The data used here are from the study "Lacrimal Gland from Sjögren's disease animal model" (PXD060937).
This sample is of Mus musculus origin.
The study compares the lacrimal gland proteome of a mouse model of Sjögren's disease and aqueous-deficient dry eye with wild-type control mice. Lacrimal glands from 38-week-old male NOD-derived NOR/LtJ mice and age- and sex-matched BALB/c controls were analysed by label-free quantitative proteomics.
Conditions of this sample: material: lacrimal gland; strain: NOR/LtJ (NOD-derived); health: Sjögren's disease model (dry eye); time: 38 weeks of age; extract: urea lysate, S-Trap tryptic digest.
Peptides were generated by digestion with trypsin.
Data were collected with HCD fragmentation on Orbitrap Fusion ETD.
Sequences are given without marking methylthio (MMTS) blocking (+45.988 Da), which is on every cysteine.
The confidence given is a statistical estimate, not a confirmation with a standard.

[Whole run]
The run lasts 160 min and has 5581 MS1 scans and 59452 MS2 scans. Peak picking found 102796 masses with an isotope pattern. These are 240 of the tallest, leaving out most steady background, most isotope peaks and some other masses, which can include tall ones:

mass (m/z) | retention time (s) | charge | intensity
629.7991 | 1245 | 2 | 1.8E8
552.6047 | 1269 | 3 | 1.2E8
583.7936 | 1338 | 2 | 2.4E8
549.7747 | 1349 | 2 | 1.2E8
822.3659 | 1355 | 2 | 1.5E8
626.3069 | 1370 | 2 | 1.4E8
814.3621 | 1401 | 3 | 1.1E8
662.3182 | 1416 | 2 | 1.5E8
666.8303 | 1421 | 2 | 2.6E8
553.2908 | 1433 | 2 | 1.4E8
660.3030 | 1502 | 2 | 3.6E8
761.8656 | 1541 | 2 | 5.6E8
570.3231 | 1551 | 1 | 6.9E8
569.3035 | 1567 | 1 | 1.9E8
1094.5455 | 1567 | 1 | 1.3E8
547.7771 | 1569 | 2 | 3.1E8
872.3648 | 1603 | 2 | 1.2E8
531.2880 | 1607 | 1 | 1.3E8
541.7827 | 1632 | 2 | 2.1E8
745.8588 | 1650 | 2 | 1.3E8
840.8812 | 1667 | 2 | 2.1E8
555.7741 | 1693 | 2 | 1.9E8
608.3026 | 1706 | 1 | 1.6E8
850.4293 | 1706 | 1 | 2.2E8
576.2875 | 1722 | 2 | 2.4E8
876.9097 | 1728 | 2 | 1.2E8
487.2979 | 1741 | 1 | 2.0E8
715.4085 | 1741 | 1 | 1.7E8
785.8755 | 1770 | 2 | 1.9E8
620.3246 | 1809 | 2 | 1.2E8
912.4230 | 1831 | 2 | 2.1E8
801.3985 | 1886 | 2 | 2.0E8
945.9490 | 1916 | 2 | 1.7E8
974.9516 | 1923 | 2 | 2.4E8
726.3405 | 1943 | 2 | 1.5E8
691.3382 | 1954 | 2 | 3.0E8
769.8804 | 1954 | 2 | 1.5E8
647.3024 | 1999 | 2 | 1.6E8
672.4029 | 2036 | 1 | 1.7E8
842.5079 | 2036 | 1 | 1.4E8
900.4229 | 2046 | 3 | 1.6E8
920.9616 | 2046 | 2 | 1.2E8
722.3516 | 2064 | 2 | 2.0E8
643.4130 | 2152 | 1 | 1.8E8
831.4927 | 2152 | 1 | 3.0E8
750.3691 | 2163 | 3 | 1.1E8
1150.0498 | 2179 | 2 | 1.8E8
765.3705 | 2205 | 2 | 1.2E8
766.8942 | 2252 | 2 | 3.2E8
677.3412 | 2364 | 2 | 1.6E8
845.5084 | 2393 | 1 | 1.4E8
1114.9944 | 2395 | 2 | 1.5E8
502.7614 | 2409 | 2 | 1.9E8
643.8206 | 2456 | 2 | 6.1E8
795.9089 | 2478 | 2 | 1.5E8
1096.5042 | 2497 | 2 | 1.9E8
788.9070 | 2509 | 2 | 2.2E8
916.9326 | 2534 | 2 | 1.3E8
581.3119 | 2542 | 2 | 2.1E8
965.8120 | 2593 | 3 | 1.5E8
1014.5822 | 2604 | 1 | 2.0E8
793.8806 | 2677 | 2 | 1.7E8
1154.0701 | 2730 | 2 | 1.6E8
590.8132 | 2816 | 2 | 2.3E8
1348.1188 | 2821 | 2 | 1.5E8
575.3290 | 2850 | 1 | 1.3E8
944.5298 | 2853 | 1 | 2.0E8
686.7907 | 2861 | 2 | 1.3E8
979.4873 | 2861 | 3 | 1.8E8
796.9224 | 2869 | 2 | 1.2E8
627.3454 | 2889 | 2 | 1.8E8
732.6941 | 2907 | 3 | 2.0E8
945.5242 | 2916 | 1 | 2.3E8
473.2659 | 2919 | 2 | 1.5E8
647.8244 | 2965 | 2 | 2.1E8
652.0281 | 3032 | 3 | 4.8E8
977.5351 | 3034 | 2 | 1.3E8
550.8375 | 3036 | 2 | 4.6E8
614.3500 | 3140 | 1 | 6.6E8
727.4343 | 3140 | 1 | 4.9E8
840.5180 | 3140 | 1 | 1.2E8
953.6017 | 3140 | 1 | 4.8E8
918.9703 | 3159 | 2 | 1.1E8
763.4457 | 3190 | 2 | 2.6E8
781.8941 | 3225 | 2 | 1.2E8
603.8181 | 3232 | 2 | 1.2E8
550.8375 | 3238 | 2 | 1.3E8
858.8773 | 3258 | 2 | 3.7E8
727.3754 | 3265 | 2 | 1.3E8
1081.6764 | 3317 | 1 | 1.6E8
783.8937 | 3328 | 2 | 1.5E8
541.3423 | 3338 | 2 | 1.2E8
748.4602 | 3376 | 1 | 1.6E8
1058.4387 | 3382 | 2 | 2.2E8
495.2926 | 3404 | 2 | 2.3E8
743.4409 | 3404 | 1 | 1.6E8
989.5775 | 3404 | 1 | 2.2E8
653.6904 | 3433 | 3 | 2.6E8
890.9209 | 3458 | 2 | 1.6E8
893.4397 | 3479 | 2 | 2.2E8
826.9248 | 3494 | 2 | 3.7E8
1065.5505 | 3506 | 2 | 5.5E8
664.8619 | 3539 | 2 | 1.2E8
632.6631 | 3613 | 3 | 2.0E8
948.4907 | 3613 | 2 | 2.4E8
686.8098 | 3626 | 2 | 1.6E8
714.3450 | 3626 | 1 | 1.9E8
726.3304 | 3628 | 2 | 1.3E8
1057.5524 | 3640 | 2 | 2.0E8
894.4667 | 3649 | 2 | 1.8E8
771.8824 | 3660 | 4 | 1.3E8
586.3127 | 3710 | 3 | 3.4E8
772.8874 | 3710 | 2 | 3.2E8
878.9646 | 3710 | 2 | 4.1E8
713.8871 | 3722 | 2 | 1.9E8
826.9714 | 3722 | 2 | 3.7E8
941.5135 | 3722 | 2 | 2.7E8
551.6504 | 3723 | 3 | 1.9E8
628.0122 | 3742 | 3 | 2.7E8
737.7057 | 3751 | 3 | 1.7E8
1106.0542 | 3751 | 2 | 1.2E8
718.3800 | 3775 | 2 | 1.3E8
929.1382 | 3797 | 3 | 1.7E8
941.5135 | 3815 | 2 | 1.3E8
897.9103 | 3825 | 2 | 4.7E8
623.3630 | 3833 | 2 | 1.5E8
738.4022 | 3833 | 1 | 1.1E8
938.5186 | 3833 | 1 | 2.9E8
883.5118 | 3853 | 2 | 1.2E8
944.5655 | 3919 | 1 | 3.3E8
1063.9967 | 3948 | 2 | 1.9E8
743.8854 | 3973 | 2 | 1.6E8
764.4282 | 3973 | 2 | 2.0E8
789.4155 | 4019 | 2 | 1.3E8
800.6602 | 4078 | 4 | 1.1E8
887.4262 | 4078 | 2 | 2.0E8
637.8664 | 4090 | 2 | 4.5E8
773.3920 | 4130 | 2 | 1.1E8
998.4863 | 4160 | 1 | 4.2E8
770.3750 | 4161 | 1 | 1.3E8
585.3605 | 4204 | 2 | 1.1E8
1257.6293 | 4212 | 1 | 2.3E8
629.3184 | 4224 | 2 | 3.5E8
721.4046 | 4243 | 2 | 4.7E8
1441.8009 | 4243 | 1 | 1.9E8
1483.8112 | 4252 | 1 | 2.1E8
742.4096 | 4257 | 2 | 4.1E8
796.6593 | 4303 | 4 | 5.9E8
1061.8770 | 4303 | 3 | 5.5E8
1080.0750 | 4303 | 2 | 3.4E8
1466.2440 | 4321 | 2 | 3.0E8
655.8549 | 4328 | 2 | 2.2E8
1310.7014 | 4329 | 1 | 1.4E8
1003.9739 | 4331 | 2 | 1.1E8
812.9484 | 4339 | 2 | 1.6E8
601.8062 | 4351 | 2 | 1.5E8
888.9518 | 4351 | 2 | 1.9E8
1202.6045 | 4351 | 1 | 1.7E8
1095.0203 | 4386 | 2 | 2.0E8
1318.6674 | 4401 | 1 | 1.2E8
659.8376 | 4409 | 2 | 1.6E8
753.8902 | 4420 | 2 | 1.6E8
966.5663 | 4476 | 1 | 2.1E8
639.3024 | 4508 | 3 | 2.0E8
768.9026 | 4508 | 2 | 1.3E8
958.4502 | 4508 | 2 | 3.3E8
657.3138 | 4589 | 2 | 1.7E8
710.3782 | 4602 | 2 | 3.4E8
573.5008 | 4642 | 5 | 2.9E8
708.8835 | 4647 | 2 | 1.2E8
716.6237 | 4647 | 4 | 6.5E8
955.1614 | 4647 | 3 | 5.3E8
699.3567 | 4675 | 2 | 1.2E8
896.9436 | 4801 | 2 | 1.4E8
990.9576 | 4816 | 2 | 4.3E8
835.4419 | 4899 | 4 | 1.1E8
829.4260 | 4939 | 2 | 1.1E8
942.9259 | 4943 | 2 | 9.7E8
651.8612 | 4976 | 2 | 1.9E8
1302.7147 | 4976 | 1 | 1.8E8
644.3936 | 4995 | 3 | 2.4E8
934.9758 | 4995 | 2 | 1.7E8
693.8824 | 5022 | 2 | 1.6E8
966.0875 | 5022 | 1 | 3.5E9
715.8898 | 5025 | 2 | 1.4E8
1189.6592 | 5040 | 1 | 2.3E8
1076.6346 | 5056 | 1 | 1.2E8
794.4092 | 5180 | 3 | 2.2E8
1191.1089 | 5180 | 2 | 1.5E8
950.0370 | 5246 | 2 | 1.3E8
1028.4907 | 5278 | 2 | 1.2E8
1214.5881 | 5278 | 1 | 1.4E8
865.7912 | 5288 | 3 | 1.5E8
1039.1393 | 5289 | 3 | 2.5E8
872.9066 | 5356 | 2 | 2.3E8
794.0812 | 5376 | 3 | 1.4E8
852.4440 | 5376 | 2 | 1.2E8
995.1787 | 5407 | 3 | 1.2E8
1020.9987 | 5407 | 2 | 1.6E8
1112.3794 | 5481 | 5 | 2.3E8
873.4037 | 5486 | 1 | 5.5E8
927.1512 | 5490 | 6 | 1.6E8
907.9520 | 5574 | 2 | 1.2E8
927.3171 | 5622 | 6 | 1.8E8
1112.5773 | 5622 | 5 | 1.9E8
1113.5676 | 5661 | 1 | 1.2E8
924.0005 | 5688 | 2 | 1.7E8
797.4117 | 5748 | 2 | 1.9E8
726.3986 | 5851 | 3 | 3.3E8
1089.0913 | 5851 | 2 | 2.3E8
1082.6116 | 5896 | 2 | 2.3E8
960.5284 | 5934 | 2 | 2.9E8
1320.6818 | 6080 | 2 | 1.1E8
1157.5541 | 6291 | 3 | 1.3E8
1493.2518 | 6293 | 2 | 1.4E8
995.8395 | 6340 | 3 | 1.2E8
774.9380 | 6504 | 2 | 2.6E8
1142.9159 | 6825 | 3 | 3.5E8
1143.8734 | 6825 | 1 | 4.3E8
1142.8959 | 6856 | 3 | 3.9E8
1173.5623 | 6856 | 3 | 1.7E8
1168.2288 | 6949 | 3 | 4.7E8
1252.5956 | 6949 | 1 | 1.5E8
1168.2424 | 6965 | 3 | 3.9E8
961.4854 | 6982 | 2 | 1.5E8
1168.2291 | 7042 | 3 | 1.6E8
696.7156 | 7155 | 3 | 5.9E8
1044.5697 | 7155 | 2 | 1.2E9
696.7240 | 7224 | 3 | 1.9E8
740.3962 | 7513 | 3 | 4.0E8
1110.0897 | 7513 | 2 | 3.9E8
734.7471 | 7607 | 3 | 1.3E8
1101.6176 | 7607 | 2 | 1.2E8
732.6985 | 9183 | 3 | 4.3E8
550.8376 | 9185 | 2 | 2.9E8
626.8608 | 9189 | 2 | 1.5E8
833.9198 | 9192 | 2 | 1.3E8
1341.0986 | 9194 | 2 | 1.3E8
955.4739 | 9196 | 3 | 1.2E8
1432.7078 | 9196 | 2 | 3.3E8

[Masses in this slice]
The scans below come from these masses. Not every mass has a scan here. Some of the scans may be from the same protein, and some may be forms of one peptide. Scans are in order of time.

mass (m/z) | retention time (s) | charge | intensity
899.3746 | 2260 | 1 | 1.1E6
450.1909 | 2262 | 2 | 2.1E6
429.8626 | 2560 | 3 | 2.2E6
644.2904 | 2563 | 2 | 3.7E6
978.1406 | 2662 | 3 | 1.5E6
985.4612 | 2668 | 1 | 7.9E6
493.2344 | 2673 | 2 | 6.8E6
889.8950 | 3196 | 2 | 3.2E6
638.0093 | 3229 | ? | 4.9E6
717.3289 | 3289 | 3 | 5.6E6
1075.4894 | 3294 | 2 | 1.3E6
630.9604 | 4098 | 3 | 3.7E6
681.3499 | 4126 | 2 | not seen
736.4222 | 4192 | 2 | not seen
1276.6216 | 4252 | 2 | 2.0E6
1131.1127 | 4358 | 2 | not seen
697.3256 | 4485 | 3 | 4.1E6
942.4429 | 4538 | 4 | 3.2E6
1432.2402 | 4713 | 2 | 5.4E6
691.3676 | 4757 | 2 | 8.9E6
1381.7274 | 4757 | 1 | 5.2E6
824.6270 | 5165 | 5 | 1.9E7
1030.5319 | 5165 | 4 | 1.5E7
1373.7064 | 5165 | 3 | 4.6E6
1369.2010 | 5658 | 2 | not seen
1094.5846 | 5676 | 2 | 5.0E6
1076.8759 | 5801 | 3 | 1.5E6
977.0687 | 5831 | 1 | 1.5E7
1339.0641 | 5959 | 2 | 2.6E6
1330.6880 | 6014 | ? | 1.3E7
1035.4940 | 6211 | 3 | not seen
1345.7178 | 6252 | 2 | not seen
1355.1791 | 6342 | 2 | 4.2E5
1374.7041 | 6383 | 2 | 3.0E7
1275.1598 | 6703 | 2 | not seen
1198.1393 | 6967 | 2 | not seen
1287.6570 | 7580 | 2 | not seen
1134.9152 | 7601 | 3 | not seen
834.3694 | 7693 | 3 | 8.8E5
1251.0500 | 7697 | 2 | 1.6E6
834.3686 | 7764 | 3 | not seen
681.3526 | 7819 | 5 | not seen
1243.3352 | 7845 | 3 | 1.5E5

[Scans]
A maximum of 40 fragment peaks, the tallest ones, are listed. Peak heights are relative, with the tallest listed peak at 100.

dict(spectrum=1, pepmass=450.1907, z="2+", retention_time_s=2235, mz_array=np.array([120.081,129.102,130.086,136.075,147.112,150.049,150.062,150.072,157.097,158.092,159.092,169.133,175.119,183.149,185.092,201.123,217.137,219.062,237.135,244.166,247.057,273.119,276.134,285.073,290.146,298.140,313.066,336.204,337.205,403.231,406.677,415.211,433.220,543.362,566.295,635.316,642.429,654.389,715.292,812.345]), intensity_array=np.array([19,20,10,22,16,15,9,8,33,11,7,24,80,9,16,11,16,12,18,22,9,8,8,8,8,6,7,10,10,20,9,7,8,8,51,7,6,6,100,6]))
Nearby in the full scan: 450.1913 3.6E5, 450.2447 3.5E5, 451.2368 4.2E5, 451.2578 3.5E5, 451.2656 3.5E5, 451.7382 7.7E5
Peptide: SPCYIDR (almost certain, 99%)
Protein: Aldehyde dehydrogenase family 3 member A2 (Aldh3a2, P47740)
Assigned peaks:
715.292  y5
175.119  y1
566.295  y4
157.097  a2
136.075  imm Y
403.231  y3
185.092  b2
219.062  internal PC-CO
158.092  y1-NH3
247.057  internal PC
406.677  y6(2+)
290.146  y2
273.119  y2-NH3
285.073  internal CY-CO
313.066  internal CY
812.345  y6

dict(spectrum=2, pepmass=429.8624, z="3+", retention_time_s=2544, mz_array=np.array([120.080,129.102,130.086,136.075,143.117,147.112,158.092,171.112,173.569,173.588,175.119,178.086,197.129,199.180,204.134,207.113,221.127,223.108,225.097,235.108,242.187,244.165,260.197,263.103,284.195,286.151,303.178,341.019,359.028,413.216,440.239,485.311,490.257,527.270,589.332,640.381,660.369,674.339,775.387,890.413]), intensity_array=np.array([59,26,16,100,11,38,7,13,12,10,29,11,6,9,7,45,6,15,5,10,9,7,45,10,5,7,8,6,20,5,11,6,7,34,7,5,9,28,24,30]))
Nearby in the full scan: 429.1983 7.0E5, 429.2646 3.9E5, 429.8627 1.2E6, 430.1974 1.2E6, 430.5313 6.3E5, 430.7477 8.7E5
Peptide: YSFDTFSHQR (almost certain, 99%)
Protein: Aldehyde dehydrogenase family 3 member A2 (Aldh3a2, P47740)
Assigned peaks:
136.075  imm Y
120.080  imm F
207.113  internal SF-CO
527.270  y4
890.413  y7
175.119  y1
674.339  y5
775.387  y6
223.108  a2
440.239  y3
235.108  internal SF
263.103  internal FD
303.178  y2
158.092  y1-NH3
286.151  y2-NH3
225.097  internal SH

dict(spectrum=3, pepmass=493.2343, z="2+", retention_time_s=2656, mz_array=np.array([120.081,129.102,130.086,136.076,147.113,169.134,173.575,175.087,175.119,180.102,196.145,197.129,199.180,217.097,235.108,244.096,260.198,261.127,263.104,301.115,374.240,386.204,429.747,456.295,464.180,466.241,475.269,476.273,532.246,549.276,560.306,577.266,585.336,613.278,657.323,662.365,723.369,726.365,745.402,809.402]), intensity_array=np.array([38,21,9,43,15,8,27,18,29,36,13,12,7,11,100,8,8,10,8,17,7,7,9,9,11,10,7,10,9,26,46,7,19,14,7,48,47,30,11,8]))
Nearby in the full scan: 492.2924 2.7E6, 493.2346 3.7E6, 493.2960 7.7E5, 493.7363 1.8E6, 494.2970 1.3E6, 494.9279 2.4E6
Peptide: DFYGENIK (almost certain, 99%)
Protein: Aldehyde dehydrogenase family 3 member A2 (Aldh3a2, P47740)
Assigned peaks:
235.108  a2
723.369  y6
560.306  y5
136.076  imm Y
120.081  imm F
129.102  y1-H2O
301.115  internal GEN
147.113  y1
464.180  internal YGEN
130.086  y1-NH3
260.198  y2
244.096  internal EN
263.104  b2
374.240  y3

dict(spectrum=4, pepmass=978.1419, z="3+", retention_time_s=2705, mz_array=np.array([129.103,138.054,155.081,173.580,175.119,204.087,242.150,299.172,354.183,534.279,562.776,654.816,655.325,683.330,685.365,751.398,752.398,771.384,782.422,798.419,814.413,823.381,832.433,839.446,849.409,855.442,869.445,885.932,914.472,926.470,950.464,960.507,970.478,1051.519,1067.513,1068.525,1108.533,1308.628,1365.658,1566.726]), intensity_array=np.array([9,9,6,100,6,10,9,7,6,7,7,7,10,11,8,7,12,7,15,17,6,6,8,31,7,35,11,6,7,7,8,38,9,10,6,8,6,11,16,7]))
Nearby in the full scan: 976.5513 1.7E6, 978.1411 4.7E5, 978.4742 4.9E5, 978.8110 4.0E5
Peptide: none found

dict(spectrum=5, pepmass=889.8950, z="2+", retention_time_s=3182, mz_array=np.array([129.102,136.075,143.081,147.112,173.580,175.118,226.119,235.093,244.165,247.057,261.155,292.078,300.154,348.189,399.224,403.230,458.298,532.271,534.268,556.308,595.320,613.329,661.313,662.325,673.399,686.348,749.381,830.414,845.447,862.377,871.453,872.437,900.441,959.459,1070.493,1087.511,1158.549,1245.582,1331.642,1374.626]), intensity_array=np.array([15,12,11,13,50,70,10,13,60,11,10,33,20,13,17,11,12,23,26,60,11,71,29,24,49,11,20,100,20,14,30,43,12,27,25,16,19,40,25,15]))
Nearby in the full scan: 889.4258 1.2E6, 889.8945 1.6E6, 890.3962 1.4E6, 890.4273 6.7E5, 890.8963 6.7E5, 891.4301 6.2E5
Peptide: AACLESAQEPAGAWSNK (almost certain, 99%)
Protein: Vigilin (Hdlbp, Q8VDJ3)
Assigned peaks:
830.414  y8
1245.582  y12
292.078  b3
959.459  y9
534.268  y4
1070.493  y10-NH3
662.325  y6
1158.549  y11
1087.511  y10
129.102  y1-H2O
1374.626  y13
348.189  y3
147.112  y1
143.081  b2
261.155  y2
226.119  internal PAG

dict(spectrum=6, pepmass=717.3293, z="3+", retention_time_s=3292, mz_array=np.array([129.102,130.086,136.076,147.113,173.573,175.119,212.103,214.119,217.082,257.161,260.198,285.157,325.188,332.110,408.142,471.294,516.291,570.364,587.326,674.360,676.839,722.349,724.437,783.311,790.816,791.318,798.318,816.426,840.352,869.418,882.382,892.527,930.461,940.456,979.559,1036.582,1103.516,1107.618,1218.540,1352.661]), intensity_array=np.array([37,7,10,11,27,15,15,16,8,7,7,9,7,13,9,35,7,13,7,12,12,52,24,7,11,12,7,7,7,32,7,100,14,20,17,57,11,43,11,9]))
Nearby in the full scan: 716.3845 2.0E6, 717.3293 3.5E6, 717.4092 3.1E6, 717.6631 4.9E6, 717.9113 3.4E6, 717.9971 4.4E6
Peptide: KYEDICPSTHNMDVPNIK (highly likely, 90%)
Protein: Eukaryotic translation initiation factor 5A-1 (Eif5a, P63242) (or a close relative)
Assigned peaks:
129.102  y1-H2O
471.294  y4
570.364  y5
676.839  y12(2+)
791.318  b13(2+)+i
790.816  b13(2+)
147.113  y1
136.076  imm Y
408.142  internal YED
1352.661  y12
325.188  internal PNI
260.198  y2
130.086  y1-NH3
798.318  b6
840.352  b14(2+)
816.426  y7

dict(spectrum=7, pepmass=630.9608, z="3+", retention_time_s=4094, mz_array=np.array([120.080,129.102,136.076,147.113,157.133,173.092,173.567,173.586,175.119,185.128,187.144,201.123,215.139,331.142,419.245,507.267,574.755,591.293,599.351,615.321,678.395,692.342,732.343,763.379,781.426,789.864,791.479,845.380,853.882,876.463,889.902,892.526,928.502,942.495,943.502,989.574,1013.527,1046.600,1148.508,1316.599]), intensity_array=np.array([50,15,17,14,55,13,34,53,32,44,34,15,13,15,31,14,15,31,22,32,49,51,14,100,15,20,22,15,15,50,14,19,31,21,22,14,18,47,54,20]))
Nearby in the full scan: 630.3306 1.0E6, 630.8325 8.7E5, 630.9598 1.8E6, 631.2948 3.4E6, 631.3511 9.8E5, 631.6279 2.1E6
Peptide: IAENN[Deamidated]DLLWMDYHQK (less likely, 20%) or IAENNDLLWMDYHQ[Deamidated]K (less likely, 10%)
The site of the modification is ambiguous.
Protein: Myc box-dependent-interacting protein 1 (Bin1, O08539), if the peptide is right
Assigned peaks, assuming the first:
157.133  a2
185.128  b2
1316.599  b11
136.076  imm Y
129.102  y1-H2O
853.882  y13(2+)
845.380  y13-NH3(2+)
147.113  y1
732.343  y11(2+)

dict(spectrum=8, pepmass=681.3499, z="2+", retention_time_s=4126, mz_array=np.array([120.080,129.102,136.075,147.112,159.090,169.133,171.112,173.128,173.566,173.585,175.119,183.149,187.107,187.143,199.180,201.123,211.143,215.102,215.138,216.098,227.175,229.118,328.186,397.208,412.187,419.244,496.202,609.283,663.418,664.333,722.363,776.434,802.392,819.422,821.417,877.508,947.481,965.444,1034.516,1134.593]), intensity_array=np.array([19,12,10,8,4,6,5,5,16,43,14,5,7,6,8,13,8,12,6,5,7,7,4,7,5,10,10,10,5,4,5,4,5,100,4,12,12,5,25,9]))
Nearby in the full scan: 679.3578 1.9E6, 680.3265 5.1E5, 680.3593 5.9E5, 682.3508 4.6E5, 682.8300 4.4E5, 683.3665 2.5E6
Peptide: VDLSQPLIATCR (almost certain, 99%)
Protein: Thiosulfate sulfurtransferase (Tst, P52196)
Assigned peaks:
819.422  y7
1034.516  y9
175.119  y1
201.123  internal LS
947.481  y8
215.102  b2
609.283  y5
496.202  y4
199.180  internal LI-CO
211.143  internal PL
227.175  internal LI
229.118  internal DL
187.107  a2
397.208  b4-H2O
802.392  y7-NH3
722.363  y6
216.098  internal SQ
173.128  internal LS-CO
183.149  internal PL-CO
328.186  b3

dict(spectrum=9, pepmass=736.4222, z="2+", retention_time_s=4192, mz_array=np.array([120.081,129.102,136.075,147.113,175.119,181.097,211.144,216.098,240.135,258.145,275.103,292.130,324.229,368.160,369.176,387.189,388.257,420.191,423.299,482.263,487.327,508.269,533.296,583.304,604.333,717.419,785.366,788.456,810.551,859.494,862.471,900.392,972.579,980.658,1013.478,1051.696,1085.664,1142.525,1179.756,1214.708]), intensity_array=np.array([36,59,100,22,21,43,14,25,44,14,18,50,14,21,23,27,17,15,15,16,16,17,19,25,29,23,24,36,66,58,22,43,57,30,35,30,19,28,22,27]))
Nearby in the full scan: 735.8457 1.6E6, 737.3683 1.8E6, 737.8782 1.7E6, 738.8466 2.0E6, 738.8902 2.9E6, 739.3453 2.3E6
Peptide: EKEILAAIAADLSK (almost certain, 99%)
Protein: Aldehyde dehydrogenase family 3 member A2 (Aldh3a2, P47740)
Assigned peaks:
129.102  y1-H2O
859.494  y9
972.579  y10
240.135  b2-H2O
788.456  y8
604.333  y6
387.189  b3
1214.708  y12
717.419  y7
369.176  b3-H2O
147.113  y1
1085.664  y11
533.296  y5
482.263  b4-H2O
258.145  b2
Apparently also in the isolation window: YQQAGLPLIVLAGK/2 at m/z 735.94, with b2 292.130, y4 388.257, b3 420.191, y5 487.327, y8 810.551, y10 980.658, y11 1051.696, y12 1179.756

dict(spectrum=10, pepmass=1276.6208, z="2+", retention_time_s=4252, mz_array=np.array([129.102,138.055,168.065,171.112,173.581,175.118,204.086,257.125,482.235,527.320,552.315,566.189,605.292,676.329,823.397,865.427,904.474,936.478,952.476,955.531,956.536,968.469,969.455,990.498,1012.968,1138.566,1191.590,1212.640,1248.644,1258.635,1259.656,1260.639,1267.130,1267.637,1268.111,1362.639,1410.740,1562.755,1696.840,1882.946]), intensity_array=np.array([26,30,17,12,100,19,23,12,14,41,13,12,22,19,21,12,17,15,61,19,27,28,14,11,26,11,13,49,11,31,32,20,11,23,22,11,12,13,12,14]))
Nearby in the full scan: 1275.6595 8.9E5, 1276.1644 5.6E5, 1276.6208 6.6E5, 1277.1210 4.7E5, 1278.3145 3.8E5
Peptide: AVLKDPNDHTVCYLLFANQSEK isolated at M+1 (highly likely, 90%)
Protein: NADH-cytochrome b5 reductase 3 (Cyb5r3, Q9DCN2)
Assigned peaks:
1212.640  y10
527.320  b5
129.102  y1-H2O
1012.968  y17(2+)
1267.637  precursor-H2O(2+)+i
605.292  y5
823.397  y7
676.329  y6
936.478  y8
171.112  b2
1138.566  b20(2+)
990.498  b9
1267.130  precursor-H2O(2+)

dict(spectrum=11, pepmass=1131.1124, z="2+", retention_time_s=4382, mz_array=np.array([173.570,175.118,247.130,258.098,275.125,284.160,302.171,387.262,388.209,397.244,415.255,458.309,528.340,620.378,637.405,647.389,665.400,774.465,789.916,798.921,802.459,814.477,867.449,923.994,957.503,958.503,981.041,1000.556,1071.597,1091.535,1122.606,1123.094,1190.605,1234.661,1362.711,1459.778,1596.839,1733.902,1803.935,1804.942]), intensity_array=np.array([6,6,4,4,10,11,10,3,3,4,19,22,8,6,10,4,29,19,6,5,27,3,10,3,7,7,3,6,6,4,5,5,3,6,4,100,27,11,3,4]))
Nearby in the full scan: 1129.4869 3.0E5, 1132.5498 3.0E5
Peptide: STLLIHHPQYAWLQDLGLR (almost certain, 99%)
Protein: Alpha-aminoadipic semialdehyde dehydrogenase (Aldh7a1, Q9DBF1)
Assigned peaks:
1459.778  y12
665.400  b6
802.459  b7
1596.839  y13
458.309  y4
415.255  b4
774.465  a7
284.160  b3-H2O
1733.902  y14
275.125  internal HH
302.171  b3
637.405  a6
867.449  y14(2+)
528.340  b5
175.118  y1
1071.597  y9
789.916  y13-H2O(2+)
1234.661  y10
1000.556  y8
798.921  y13(2+)
1122.606  precursor-NH3(2+)
247.130  internal HH-CO
1804.942  b15+i
1362.711  y11
647.389  b6-H2O
397.244  b4-H2O
387.262  a4
1803.935  b15
388.209  internal IHH
923.994  y15(2+)
814.477  y7

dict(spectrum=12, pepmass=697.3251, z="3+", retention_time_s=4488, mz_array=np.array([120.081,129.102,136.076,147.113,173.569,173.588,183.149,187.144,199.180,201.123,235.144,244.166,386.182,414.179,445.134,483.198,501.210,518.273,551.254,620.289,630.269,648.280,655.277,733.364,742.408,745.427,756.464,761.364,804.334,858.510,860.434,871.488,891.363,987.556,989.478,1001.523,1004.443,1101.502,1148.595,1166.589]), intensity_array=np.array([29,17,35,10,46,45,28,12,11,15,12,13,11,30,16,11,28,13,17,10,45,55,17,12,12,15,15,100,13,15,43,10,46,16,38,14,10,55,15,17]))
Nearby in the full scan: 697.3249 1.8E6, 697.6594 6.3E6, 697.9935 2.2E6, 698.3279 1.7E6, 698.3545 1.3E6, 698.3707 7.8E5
Peptide: [Acetyl]-AYHSFLVEPISCHAWNK (almost certain, 99%)
Protein: Actin-related protein 2/3 complex subunit 1B (Arpc1b, Q9WV32)
Assigned peaks:
761.364  b6
1101.502  y9
648.280  b5
891.363  y7
630.269  b5-H2O
860.434  b7
989.478  b8
136.076  imm Y
414.179  b3
120.081  imm F
501.210  b4
129.102  y1-H2O
551.254  y9(2+)
445.134  internal SCHA
201.123  internal IS
518.273  y4
804.334  y6
386.182  a3
483.198  b4-H2O
1004.443  y8
620.289  a5
147.113  y1

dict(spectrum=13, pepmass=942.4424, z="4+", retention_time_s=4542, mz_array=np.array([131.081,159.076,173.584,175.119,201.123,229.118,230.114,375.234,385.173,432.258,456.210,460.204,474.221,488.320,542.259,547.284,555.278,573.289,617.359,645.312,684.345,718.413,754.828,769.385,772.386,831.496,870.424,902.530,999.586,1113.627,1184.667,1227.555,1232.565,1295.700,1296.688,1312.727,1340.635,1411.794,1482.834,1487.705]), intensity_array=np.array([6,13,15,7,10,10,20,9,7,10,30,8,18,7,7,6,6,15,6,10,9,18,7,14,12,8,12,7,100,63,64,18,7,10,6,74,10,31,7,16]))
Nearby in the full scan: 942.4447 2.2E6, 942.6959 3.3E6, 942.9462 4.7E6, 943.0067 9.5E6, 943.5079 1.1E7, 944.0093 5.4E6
Peptide: SAAATSAVPAPNHQPEVFCNQIFINNEWHDAVSR (highly likely, 90%)
Protein: Aldehyde dehydrogenase, mitochondrial (Aldh2, P47738)
Assigned peaks:
230.114  b3
1227.555  y10
1487.705  y12
159.076  b2
870.424  y7
1340.635  y11
432.258  y4
684.345  y6
175.119  y1
542.259  b7-H2O
1232.565  y20(2+)
131.081  a2
547.284  y5

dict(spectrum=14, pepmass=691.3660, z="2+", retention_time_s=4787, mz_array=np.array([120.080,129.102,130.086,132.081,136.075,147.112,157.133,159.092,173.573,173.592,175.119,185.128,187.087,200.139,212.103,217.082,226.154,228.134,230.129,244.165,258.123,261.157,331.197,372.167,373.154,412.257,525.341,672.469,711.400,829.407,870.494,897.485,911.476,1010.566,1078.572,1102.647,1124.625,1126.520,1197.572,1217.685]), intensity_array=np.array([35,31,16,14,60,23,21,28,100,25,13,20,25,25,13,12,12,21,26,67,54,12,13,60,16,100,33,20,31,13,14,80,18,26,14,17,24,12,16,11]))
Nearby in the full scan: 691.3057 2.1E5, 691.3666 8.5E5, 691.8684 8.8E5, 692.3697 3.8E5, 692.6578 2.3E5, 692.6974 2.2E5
Peptide: AWNIWADIPAPK (almost certain, 99%)
Protein: Alpha-aminoadipic semialdehyde dehydrogenase (Aldh7a1, Q9DBF1)
Assigned peaks:
412.257  y4
897.485  y8
244.165  y2
372.167  b3
258.123  b2
525.341  y5
711.400  y7
129.102  y1-H2O
159.092  imm W
230.129  a2
1010.566  y9
200.139  internal NI-CO
1124.625  y10
147.112  y1
228.134  internal NI
130.086  y1-NH3
226.154  y2-H2O

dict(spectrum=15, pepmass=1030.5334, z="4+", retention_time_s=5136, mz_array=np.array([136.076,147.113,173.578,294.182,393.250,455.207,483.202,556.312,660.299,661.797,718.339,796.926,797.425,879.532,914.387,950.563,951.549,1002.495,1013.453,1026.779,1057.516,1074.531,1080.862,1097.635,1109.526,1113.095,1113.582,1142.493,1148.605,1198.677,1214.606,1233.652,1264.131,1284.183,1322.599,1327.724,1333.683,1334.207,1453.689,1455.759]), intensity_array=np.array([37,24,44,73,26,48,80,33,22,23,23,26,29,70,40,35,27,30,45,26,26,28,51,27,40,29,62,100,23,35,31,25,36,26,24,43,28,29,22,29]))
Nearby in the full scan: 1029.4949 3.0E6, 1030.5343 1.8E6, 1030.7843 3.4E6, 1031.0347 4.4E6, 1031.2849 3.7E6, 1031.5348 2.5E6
Peptide: VMDHPGNYVEPTIVTGLAHDAPIVHQETFAPILYVFK (almost certain, 99%)
Protein: Alpha-aminoadipic semialdehyde dehydrogenase (Aldh7a1, Q9DBF1)
Assigned peaks:
1142.493  b10
483.202  b4
294.182  y2
879.532  y7
1080.862  b30(3+)
455.207  a4
1013.453  b9
1327.724  y11
914.387  b8
1109.526  b21(2+)
136.076  imm Y
1264.131  b24(2+)
950.563  y8
1198.677  y10
556.312  y4
1214.606  b23(2+)
797.425  y13(2+)+i
1113.095  y19(2+)
1097.635  y9
393.250  y3
1284.183  y23(2+)
796.926  y13(2+)
1233.652  y22(2+)
1322.599  b12-H2O
147.113  y1
718.339  b13-H2O(2+)
661.797  b12-H2O(2+)
1148.605  y20(2+)
1453.689  b13
660.299  internal PGNYVE

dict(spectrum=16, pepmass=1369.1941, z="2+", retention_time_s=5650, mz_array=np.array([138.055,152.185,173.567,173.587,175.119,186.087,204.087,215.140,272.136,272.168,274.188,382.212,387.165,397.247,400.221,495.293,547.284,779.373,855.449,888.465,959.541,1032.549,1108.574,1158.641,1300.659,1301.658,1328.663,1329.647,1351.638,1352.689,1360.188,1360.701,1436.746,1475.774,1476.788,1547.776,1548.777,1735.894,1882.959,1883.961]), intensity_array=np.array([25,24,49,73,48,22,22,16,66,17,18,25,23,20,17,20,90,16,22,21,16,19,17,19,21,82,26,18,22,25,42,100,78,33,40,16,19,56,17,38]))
Peptide: RN[Deamidated]DFQLIGIQDGYLSLLQDSGEVR (highly likely, 85%)
Protein: Eukaryotic translation initiation factor 5A-1 (Eif5a, P63242)
Assigned peaks:
1360.701  precursor-NH3(2+)
547.284  y5
1301.658  b11
1436.746  y13
272.136  b2
175.119  y1
1360.188  precursor-H2O(2+)
387.165  b3
888.465  b7
274.188  y2

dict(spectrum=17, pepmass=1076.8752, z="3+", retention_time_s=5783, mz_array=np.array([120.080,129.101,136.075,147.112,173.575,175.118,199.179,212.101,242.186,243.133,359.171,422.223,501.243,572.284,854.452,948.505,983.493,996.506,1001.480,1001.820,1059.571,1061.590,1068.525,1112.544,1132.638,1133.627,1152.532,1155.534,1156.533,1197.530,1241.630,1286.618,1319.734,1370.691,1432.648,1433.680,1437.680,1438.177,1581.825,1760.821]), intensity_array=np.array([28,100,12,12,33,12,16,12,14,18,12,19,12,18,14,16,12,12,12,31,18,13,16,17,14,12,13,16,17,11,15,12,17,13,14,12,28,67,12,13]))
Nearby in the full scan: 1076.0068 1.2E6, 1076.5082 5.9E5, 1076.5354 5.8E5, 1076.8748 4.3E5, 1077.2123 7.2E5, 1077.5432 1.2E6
Peptide: ILKPNFAAAWEEVGDAFEKEETFALSSTK (highly likely, 90%)
Protein: Coatomer subunit gamma-2 (Copg2, Q9QXK3)
Assigned peaks:
129.101  y1-H2O
1438.177  y26(2+)+i
1001.820  y27(3+)+i
120.080  imm F
1437.680  y26(2+)
422.223  y4
572.284  internal PNFAAA
1112.544  y10
199.179  a2
854.452  y8
1370.691  b12
147.112  y1
1001.480  y27(3+)
501.243  internal PNFAA
983.493  y9
359.171  internal PNF

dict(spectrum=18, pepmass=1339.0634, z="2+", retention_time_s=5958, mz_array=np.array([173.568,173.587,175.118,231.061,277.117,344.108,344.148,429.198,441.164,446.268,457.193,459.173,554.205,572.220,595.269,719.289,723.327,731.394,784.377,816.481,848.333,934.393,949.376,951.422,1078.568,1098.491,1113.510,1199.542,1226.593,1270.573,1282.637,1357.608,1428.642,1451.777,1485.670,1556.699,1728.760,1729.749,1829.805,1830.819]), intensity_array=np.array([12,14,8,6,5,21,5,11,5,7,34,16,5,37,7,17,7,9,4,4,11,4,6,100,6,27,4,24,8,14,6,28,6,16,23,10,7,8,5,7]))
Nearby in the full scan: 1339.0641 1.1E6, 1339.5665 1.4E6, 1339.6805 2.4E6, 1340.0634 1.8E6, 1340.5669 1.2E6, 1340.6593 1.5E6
Peptide: [Acetyl]-ADDLDFETGDAGASATFPMQCSALR (almost certain, 99%)
Protein: Eukaryotic translation initiation factor 5A-1 (Eif5a, P63242)
Assigned peaks:
951.422  y8
572.220  b5
457.193  b4
1357.608  y12
1098.491  y9
1199.542  y10
1485.670  y14
344.108  b3
719.289  b6
459.173  internal DDLD
1270.573  y11
429.198  a4
848.333  b7
1556.699  y15
1729.749  y17+i
175.118  y1
595.269  y5
1830.819  y18+i
1728.760  y17
446.268  y4
723.327  y6
1428.642  y13
231.061  internal DD
949.376  b8
344.148  internal DDL
1829.805  y18
277.117  internal FE
554.205  b5-H2O
934.393  y8-NH3

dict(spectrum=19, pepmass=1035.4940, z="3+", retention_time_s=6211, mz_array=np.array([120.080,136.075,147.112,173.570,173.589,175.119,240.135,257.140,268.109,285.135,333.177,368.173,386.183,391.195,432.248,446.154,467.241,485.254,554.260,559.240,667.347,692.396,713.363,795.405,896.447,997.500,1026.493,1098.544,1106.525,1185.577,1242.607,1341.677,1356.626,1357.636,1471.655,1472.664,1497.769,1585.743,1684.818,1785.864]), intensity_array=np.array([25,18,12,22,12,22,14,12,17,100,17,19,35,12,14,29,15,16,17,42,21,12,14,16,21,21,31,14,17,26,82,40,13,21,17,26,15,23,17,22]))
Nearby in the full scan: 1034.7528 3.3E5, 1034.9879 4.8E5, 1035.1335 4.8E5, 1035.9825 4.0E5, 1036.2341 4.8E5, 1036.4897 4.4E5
Peptide: GCPAALPLSNLYETMGVVGSTTTQLYTDR (almost certain, 99%)
Protein: Transforming growth factor-beta-induced protein ig-h3 (Tgfbi, P82198)
Assigned peaks:
1242.607  y11
559.240  b6
1341.677  y12
446.154  b5
1185.577  y10
175.119  y1
667.347  y5
1357.636  b13-H2O
896.447  y7
997.500  y8
136.075  imm Y
554.260  y4
795.405  y6
1497.769  y14
1098.544  y9
240.135  internal PAA
391.195  y3
Apparently also in the isolation window: FHTVIDGECSEIFLVADK/2 at m/z 1034.99, with y1 147.112, b2 285.135, y3 333.177, b3 386.183, y4 432.248, b4 485.254, b6 713.363, y12 1356.626, y13 1471.655

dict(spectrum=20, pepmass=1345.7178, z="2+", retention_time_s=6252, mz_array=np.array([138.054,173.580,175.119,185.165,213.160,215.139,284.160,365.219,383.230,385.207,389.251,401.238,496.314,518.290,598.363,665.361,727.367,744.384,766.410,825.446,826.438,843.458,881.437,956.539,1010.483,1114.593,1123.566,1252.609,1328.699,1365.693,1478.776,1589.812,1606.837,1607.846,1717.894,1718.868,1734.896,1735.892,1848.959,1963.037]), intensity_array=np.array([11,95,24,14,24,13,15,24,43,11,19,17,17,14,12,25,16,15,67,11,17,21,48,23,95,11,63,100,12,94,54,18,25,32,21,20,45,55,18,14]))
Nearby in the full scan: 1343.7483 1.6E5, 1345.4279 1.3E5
Peptide: VISTITNNIQQIIEIEDTFETLR (almost certain, 99%)
Protein: Transforming growth factor-beta-induced protein ig-h3 (Tgfbi, P82198)
Assigned peaks:
1252.609  y10
1010.483  y8
1365.693  y11
766.410  y6
1123.566  y9
1735.892  y14+i
1478.776  y12
881.437  y7
1734.896  y14
383.230  b4-H2O
1607.846  y13+i
665.361  y5
1606.837  y13
213.160  b2
175.119  y1
956.539  b9
843.458  b8
389.251  y3
1589.812  y13-NH3
496.314  b5-H2O
401.238  b4
826.438  b8-NH3
518.290  y4
185.165  a2
215.139  internal TI
825.446  b8-H2O

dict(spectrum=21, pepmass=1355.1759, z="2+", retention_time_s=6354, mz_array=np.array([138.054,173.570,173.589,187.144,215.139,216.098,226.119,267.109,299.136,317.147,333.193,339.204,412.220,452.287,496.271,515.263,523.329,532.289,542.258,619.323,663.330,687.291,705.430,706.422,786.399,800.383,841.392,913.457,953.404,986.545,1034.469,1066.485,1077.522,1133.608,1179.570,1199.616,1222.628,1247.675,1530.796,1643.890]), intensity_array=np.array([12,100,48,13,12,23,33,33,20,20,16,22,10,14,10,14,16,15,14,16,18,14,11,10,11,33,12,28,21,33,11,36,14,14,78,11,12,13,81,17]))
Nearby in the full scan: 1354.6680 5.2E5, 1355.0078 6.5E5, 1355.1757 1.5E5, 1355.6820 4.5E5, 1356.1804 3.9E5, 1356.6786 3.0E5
Peptide: HEPVGVCGQIIPWNFPLLMQAWK (almost certain, 99%)
Protein: Aldehyde dehydrogenase, mitochondrial (Aldh2, P47738)
Assigned peaks:
1530.796  y12
1179.570  b11
1066.485  b10
986.545  y8
267.109  b2
953.404  b9
663.330  y5
1643.890  y13
619.323  b6
333.193  y2
532.289  y4
452.287  internal QIIP
1133.608  y9
515.263  y4-NH3
1247.675  y10

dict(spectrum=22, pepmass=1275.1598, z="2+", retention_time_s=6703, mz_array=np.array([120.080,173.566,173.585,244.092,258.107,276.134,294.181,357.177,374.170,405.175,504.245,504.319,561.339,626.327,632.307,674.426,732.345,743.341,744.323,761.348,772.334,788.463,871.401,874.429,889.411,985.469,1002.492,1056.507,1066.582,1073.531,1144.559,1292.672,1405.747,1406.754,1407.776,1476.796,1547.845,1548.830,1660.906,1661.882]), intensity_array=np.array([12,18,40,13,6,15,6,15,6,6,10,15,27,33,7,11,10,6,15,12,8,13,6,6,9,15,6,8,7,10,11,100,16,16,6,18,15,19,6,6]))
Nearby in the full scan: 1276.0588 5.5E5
Peptide: QDIFQEQLAAIPEFMNLGPLFK (almost certain, 99%)
Protein: Coatomer subunit gamma-2 (Copg2, Q9QXK3)
Assigned peaks:
1292.672  y11
561.339  y5
1476.796  y13
1406.754  y12+i
1405.747  y12
357.177  b3
744.323  b6-NH3
1547.845  y14
276.134  internal FQ
985.469  b8-NH3
504.319  y4
788.463  y7
244.092  b2
761.348  b6
120.080  imm F
674.426  y6
1144.559  b10
1073.531  b9
504.245  b4
889.411  b7
1056.507  b9-NH3
1066.582  y9
632.307  b5
294.181  y2
871.401  b7-H2O
405.175  internal FQE
743.341  b6-H2O
258.107  internal QE
374.170  internal PEF
1660.906  y15
1002.492  b8

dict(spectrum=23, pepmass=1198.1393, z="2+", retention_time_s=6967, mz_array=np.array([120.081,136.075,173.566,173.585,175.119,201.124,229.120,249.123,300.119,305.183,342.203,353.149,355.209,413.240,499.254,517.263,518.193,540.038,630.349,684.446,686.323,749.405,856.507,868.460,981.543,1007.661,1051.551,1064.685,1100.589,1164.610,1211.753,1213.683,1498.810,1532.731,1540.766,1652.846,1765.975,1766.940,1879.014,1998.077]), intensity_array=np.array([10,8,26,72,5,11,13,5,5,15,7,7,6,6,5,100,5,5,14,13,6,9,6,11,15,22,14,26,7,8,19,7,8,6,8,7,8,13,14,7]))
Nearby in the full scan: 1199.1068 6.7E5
Peptide: DILATN[Deamidated]GVIHFIDELLIPDSAK (highly likely, 90%)
Protein: Transforming growth factor-beta-induced protein ig-h3 (Tgfbi, P82198)
Assigned peaks:
517.263  y5
305.183  y3
1879.014  b17
630.349  y6
1766.940  y16
229.120  b2
201.124  a2
120.081  imm F
749.405  y13(2+)
1164.610  b11-H2O
1213.683  y11
342.203  b3
1652.846  b15
1100.589  y10
856.507  y8
413.240  b4
686.323  b7
300.119  internal PDS
499.254  y5-H2O

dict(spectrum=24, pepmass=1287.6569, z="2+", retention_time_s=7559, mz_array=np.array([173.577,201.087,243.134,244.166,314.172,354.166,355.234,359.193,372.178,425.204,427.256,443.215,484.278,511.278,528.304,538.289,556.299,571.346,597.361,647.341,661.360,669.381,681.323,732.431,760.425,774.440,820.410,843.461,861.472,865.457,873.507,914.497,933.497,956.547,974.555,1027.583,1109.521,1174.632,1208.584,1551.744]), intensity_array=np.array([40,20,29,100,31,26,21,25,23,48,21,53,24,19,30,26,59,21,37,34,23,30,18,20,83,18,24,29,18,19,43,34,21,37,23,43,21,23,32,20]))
Peptide: ELEALIQNLENVVEDYMLVDPK (almost certain, 99%)
Protein: Vigilin (Hdlbp, Q8VDJ3)
Assigned peaks:
244.166  y2
556.299  b5
443.215  b4
425.204  b4-H2O
1208.584  y10
314.172  internal LEA
669.381  b6
528.304  a5
243.134  b2
538.289  b5-H2O
354.166  b3-H2O
359.193  y3
372.178  b3
355.234  internal LIQ
1109.521  y9
571.346  y5
427.256  internal LEAL
201.087  internal EA
865.457  y7

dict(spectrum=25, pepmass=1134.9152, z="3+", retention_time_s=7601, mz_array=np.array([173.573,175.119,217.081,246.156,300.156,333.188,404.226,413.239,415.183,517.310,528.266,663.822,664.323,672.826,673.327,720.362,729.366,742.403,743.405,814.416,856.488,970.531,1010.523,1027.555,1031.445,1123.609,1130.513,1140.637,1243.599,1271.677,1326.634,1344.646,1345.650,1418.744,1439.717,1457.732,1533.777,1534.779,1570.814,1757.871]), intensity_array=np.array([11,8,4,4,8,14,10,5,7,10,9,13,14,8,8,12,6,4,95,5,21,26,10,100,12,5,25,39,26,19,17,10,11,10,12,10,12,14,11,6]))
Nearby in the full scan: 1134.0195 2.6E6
Peptide: SELNAYSHEVITILGEIDFMLGNLPELASAR (almost certain, 99%)
Protein: Aldehyde dehydrogenase family 3 member A2 (Aldh3a2, P47740)
Assigned peaks:
1027.555  y10
743.405  y7
1140.637  y11
970.531  y9
1243.599  b11
1130.513  b10
856.488  y8
1271.677  y12
1326.634  b12-H2O
664.323  b12-H2O(2+)+i
333.188  y3
1534.779  y14+i
663.822  b12-H2O(2+)
1031.445  b9
1439.717  b13-H2O
1533.777  y14
720.362  b13-H2O(2+)
1345.650  b12+i
1570.814  b14
1344.646  b12
517.310  y5
404.226  y4
1010.523  y10-NH3
1418.744  y13
1457.732  b13
673.327  b12(2+)+i
300.156  internal LGE
175.119  y1
672.826  b12(2+)
415.183  internal GEID
729.366  b13(2+)
814.416  b15(2+)
1123.609  y11-NH3
413.239  internal ILGE
217.081  b2
246.156  y2

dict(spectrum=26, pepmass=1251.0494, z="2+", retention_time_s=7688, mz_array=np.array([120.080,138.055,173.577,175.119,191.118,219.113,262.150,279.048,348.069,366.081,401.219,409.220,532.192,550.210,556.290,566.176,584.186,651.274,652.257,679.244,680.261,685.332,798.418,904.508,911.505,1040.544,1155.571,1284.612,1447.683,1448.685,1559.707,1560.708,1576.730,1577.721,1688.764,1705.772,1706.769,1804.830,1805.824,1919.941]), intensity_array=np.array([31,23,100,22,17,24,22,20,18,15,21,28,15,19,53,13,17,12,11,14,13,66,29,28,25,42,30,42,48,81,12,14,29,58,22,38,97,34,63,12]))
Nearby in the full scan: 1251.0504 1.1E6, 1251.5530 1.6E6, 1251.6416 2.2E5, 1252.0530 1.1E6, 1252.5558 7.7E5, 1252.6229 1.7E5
Peptide: FACESIVEEYEDELIEFFSR (almost certain, 99%)
Protein: Protein canopy homolog 2 (Cnpy2, Q9QXT0)
Assigned peaks:
1448.685  y11+i
685.332  y5
1805.824  y14+i
556.290  y4
1447.683  y11
1040.544  y8
1284.612  y10
1705.772  y13
1804.830  y14
120.080  imm F
1155.571  y9
798.418  y6
1576.730  y12
409.220  y3
911.505  y7
219.113  b2
262.150  y2
175.119  y1
279.048  internal CE
348.069  internal CES-H2O
191.118  a2
584.186  b5
366.081  internal CES
1560.708  y12-NH3+i
566.176  b5-H2O
1559.707  y12-NH3

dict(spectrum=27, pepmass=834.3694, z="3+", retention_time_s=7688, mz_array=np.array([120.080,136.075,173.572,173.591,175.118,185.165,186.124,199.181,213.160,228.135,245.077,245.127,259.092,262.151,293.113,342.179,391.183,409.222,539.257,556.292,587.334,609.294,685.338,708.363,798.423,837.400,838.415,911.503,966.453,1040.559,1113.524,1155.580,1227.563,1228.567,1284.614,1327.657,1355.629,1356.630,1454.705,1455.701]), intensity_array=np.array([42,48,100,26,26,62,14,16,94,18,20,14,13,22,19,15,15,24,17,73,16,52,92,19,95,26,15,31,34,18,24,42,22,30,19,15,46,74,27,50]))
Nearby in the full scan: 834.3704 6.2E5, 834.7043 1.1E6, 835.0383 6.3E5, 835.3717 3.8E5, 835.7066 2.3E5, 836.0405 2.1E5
Same neutral mass as scan 26, at another charge and at about the same time. The peaks in common include that scan's y3, y4, y5, y6, y7, y8, y9 and y10.
Peptide: FACESIVEEYEDELIEFFSR (almost certain, 99%)
Protein: Protein canopy homolog 2 (Cnpy2, Q9QXT0)
Assigned peaks:
798.423  y6
685.338  y5
556.292  y4
136.075  imm Y
120.080  imm F
1155.580  y9
911.503  y7
175.118  y1
409.222  y3
262.151  y2
1284.614  y10
1040.559  y8
539.257  y4-NH3
245.127  y2-NH3
Apparently also in the isolation window: VLVGANFEEVAFDEK/2 at m/z 833.92, with b2 213.160, y3 391.183, y5 609.294, y6 708.363, y7 837.400, y8 966.453, y9 1113.524, y10 1227.563, y12 1355.629

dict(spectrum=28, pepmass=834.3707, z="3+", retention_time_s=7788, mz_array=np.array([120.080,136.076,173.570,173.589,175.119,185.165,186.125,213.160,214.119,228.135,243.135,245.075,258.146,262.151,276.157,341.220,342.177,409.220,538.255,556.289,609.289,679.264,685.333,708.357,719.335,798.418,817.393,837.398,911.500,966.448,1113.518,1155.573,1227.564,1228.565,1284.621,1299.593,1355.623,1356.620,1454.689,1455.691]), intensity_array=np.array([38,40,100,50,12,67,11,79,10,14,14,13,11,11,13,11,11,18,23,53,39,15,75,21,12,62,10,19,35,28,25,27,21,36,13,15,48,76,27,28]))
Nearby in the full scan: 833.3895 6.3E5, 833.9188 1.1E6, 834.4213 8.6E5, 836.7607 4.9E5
The same precursor as scan 27, but 2 min later. Recurring here: that scan's y2, y3, y4, y5, y6, y7, y9 and y10.
Peptide: FACESIVEEYEDELIEFFSR (highly likely, 90%)
Protein: Protein canopy homolog 2 (Cnpy2, Q9QXT0)
Assigned peaks:
685.333  y5
798.418  y6
556.289  y4
136.076  imm Y
120.080  imm F
911.500  y7
1155.573  y9
409.220  y3
679.264  b6-H2O
1284.621  y10
175.119  y1
262.151  y2
Apparently also in the isolation window: VLVGANFEEVAFDEK/2 at m/z 833.92, with b2 213.160, y2 276.157, y4 538.255, y5 609.289, y6 708.357, y7 837.398, y8 966.448, y9 1113.518, y10 1227.564, y12 1355.623, y13 1454.689

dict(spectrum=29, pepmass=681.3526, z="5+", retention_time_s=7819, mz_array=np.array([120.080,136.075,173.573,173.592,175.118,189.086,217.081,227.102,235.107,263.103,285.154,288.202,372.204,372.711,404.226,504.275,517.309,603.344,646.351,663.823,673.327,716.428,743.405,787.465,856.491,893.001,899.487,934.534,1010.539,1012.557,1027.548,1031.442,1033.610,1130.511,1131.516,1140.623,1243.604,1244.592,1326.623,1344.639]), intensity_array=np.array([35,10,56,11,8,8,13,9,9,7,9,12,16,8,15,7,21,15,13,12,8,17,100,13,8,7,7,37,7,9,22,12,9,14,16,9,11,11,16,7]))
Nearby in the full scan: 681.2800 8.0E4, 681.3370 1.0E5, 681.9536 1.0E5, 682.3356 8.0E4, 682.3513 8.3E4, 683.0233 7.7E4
Same neutral mass as scan 25, in a different charge state, but 4 min later. Recurring here: that scan's b12, y1, y4, y5, y7, y8, y10 and y11.
Peptide: SELNAYSHEVITILGEIDFMLGNLPELASAR (highly likely, 90%)
Protein: Aldehyde dehydrogenase family 3 member A2 (Aldh3a2, P47740)
Assigned peaks:
743.405  y7
120.080  imm F
1027.548  y10
517.309  y5
372.204  y7(2+)
1131.516  b10+i
1326.623  b12-H2O
404.226  y4
1130.511  b10
646.351  y6
217.081  b2
1031.442  b9
663.823  b12-H2O(2+)
1243.604  b11
136.075  imm Y
227.102  internal PE
235.107  internal AY
1140.623  y11
285.154  internal LGN
189.086  a2
856.491  y8
175.118  y1
263.103  internal DF
1344.639  b12
1010.539  y10-NH3

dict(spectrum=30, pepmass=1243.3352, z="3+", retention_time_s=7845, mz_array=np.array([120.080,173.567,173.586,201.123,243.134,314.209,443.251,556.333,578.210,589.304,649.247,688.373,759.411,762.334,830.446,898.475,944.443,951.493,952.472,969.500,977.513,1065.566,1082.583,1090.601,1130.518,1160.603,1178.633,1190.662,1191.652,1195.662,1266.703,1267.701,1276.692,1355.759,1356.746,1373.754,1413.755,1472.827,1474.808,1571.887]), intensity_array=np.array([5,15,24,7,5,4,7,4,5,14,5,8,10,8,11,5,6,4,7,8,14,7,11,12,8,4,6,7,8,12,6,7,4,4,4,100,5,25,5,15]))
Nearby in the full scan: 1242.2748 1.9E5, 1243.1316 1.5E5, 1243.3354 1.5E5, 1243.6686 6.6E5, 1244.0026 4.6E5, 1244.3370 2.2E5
Peptide: SLLELGGNNAIIAFEDADLSLVVPSVLFAAVGTAGQR (almost certain, 99%)
Protein: Alpha-aminoadipic semialdehyde dehydrogenase (Aldh7a1, Q9DBF1)
Assigned peaks:
1373.754  y14
1472.827  y15
1571.887  y16
589.304  y6
977.513  y10
1195.662  b12
1090.601  y11
1082.583  b11
830.446  y9
759.411  y8
969.500  b10
688.373  y7
952.472  b10-NH3
1065.566  b11-NH3
1267.701  b13+i
443.251  b4
201.123  b2
1266.703  b13
1178.633  b12-NH3
120.080  imm F
243.134  internal LE
556.333  b5
1276.692  y13
951.493  b10-H2O
314.209  b3

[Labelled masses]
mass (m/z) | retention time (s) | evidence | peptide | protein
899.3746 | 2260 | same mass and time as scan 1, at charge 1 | SPCYIDR | Aldh3a2
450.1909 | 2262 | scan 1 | SPCYIDR | Aldh3a2
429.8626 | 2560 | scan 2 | YSFDTFSHQR | Aldh3a2
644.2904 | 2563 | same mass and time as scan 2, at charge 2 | YSFDTFSHQR | Aldh3a2
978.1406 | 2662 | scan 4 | unlabelled | -
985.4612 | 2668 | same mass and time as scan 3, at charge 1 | DFYGENIK | Aldh3a2
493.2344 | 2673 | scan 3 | DFYGENIK | Aldh3a2
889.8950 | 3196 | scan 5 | AACLESAQEPAGAWSNK | Hdlbp
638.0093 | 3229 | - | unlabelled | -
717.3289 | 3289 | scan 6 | KYEDICPSTHNMDVPNIK | Eif5a (or a close relative)
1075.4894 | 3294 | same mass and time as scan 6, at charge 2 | KYEDICPSTHNMDVPNIK | Eif5a (or a close relative)
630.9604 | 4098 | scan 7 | IAENN[Deamidated]DLLWMDYHQK (only a guess) | Bin1, if the peptide is right
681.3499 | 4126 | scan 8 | VDLSQPLIATCR | Tst
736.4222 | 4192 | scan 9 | EKEILAAIAADLSK | Aldh3a2
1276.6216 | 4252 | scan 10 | AVLKDPNDHTVCYLLFANQSEK isolated at M+1 | Cyb5r3
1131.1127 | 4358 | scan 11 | STLLIHHPQYAWLQDLGLR | Aldh7a1
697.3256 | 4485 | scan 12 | [Acetyl]-AYHSFLVEPISCHAWNK | Arpc1b
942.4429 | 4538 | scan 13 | SAAATSAVPAPNHQPEVFCNQIFINNEWHDAVSR | Aldh2
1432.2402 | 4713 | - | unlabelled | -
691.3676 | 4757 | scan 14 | AWNIWADIPAPK | Aldh7a1
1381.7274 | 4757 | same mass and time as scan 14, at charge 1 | AWNIWADIPAPK | Aldh7a1
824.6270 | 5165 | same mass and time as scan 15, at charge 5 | VMDHPGNYVEPTIVTGLAHDAPIVHQETFAPILYVFK | Aldh7a1
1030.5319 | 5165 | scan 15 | VMDHPGNYVEPTIVTGLAHDAPIVHQETFAPILYVFK | Aldh7a1
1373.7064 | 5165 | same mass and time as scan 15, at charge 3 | VMDHPGNYVEPTIVTGLAHDAPIVHQETFAPILYVFK | Aldh7a1
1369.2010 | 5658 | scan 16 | RN[Deamidated]DFQLIGIQDGYLSLLQDSGEVR | Eif5a
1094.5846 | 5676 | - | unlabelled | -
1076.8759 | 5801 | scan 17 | ILKPNFAAAWEEVGDAFEKEETFALSSTK | Copg2
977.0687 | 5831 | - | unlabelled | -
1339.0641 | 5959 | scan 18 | [Acetyl]-ADDLDFETGDAGASATFPMQCSALR | Eif5a
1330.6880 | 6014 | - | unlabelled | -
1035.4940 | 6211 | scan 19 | GCPAALPLSNLYETMGVVGSTTTQLYTDR | Tgfbi
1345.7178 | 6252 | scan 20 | VISTITNNIQQIIEIEDTFETLR | Tgfbi
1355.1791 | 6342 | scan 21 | HEPVGVCGQIIPWNFPLLMQAWK | Aldh2
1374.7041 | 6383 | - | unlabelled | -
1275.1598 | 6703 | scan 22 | QDIFQEQLAAIPEFMNLGPLFK | Copg2
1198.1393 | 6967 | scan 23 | DILATN[Deamidated]GVIHFIDELLIPDSAK | Tgfbi
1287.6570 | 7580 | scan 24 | ELEALIQNLENVVEDYMLVDPK | Hdlbp
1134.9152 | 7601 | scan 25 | SELNAYSHEVITILGEIDFMLGNLPELASAR | Aldh3a2
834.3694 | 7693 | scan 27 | FACESIVEEYEDELIEFFSR | Cnpy2
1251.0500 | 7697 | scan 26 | FACESIVEEYEDELIEFFSR | Cnpy2
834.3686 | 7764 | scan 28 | FACESIVEEYEDELIEFFSR | Cnpy2
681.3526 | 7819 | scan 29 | SELNAYSHEVITILGEIDFMLGNLPELASAR | Aldh3a2
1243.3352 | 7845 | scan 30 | SLLELGGNNAIIAFEDADLSLVVPSVLFAAVGTAGQR | Aldh7a1

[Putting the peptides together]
- Scans 1, 2, 3, 9, 25 and 29: 5 peptides of Aldehyde dehydrogenase family 3 member A2 (Aldh3a2, P47740). These scans cover residues 38-82, 212-218, 267-274 and 414-423 of its 484 residues.
- Scans 5 and 24: 2 peptides of Vigilin (Hdlbp, Q8VDJ3). These scans cover residues 51-67 and 789-810 of its 1268 residues.
- Scans 6, 16 and 18: 3 peptides of Eukaryotic translation initiation factor 5A-1 (Eif5a, P63242). These scans cover residues 2-26 and 68-109 of its 154 residues. 1 of the peptides could also come from a close relative.
- Scans 11, 14, 15 and 30: 4 peptides of Alpha-aminoadipic semialdehyde dehydrogenase (Aldh7a1, Q9DBF1). These scans cover residues 30-48, 98-109, 293-329 and 401-437 of its 539 residues.
- Scans 13 and 21: 2 peptides of Aldehyde dehydrogenase, mitochondrial (Aldh2, P47738). These scans cover residues 20-53 and 175-197 of its 519 residues.
- Scans 17 and 22: 2 peptides of Coatomer subunit gamma-2 (Copg2, Q9QXK3). These scans cover residues 608-629 and 764-792 of its 871 residues.
- Scans 19, 20 and 23: 3 peptides of Transforming growth factor-beta-induced protein ig-h3 (Tgfbi, P82198). These scans cover residues 96-124, 235-257 and 356-377 of its 683 residues.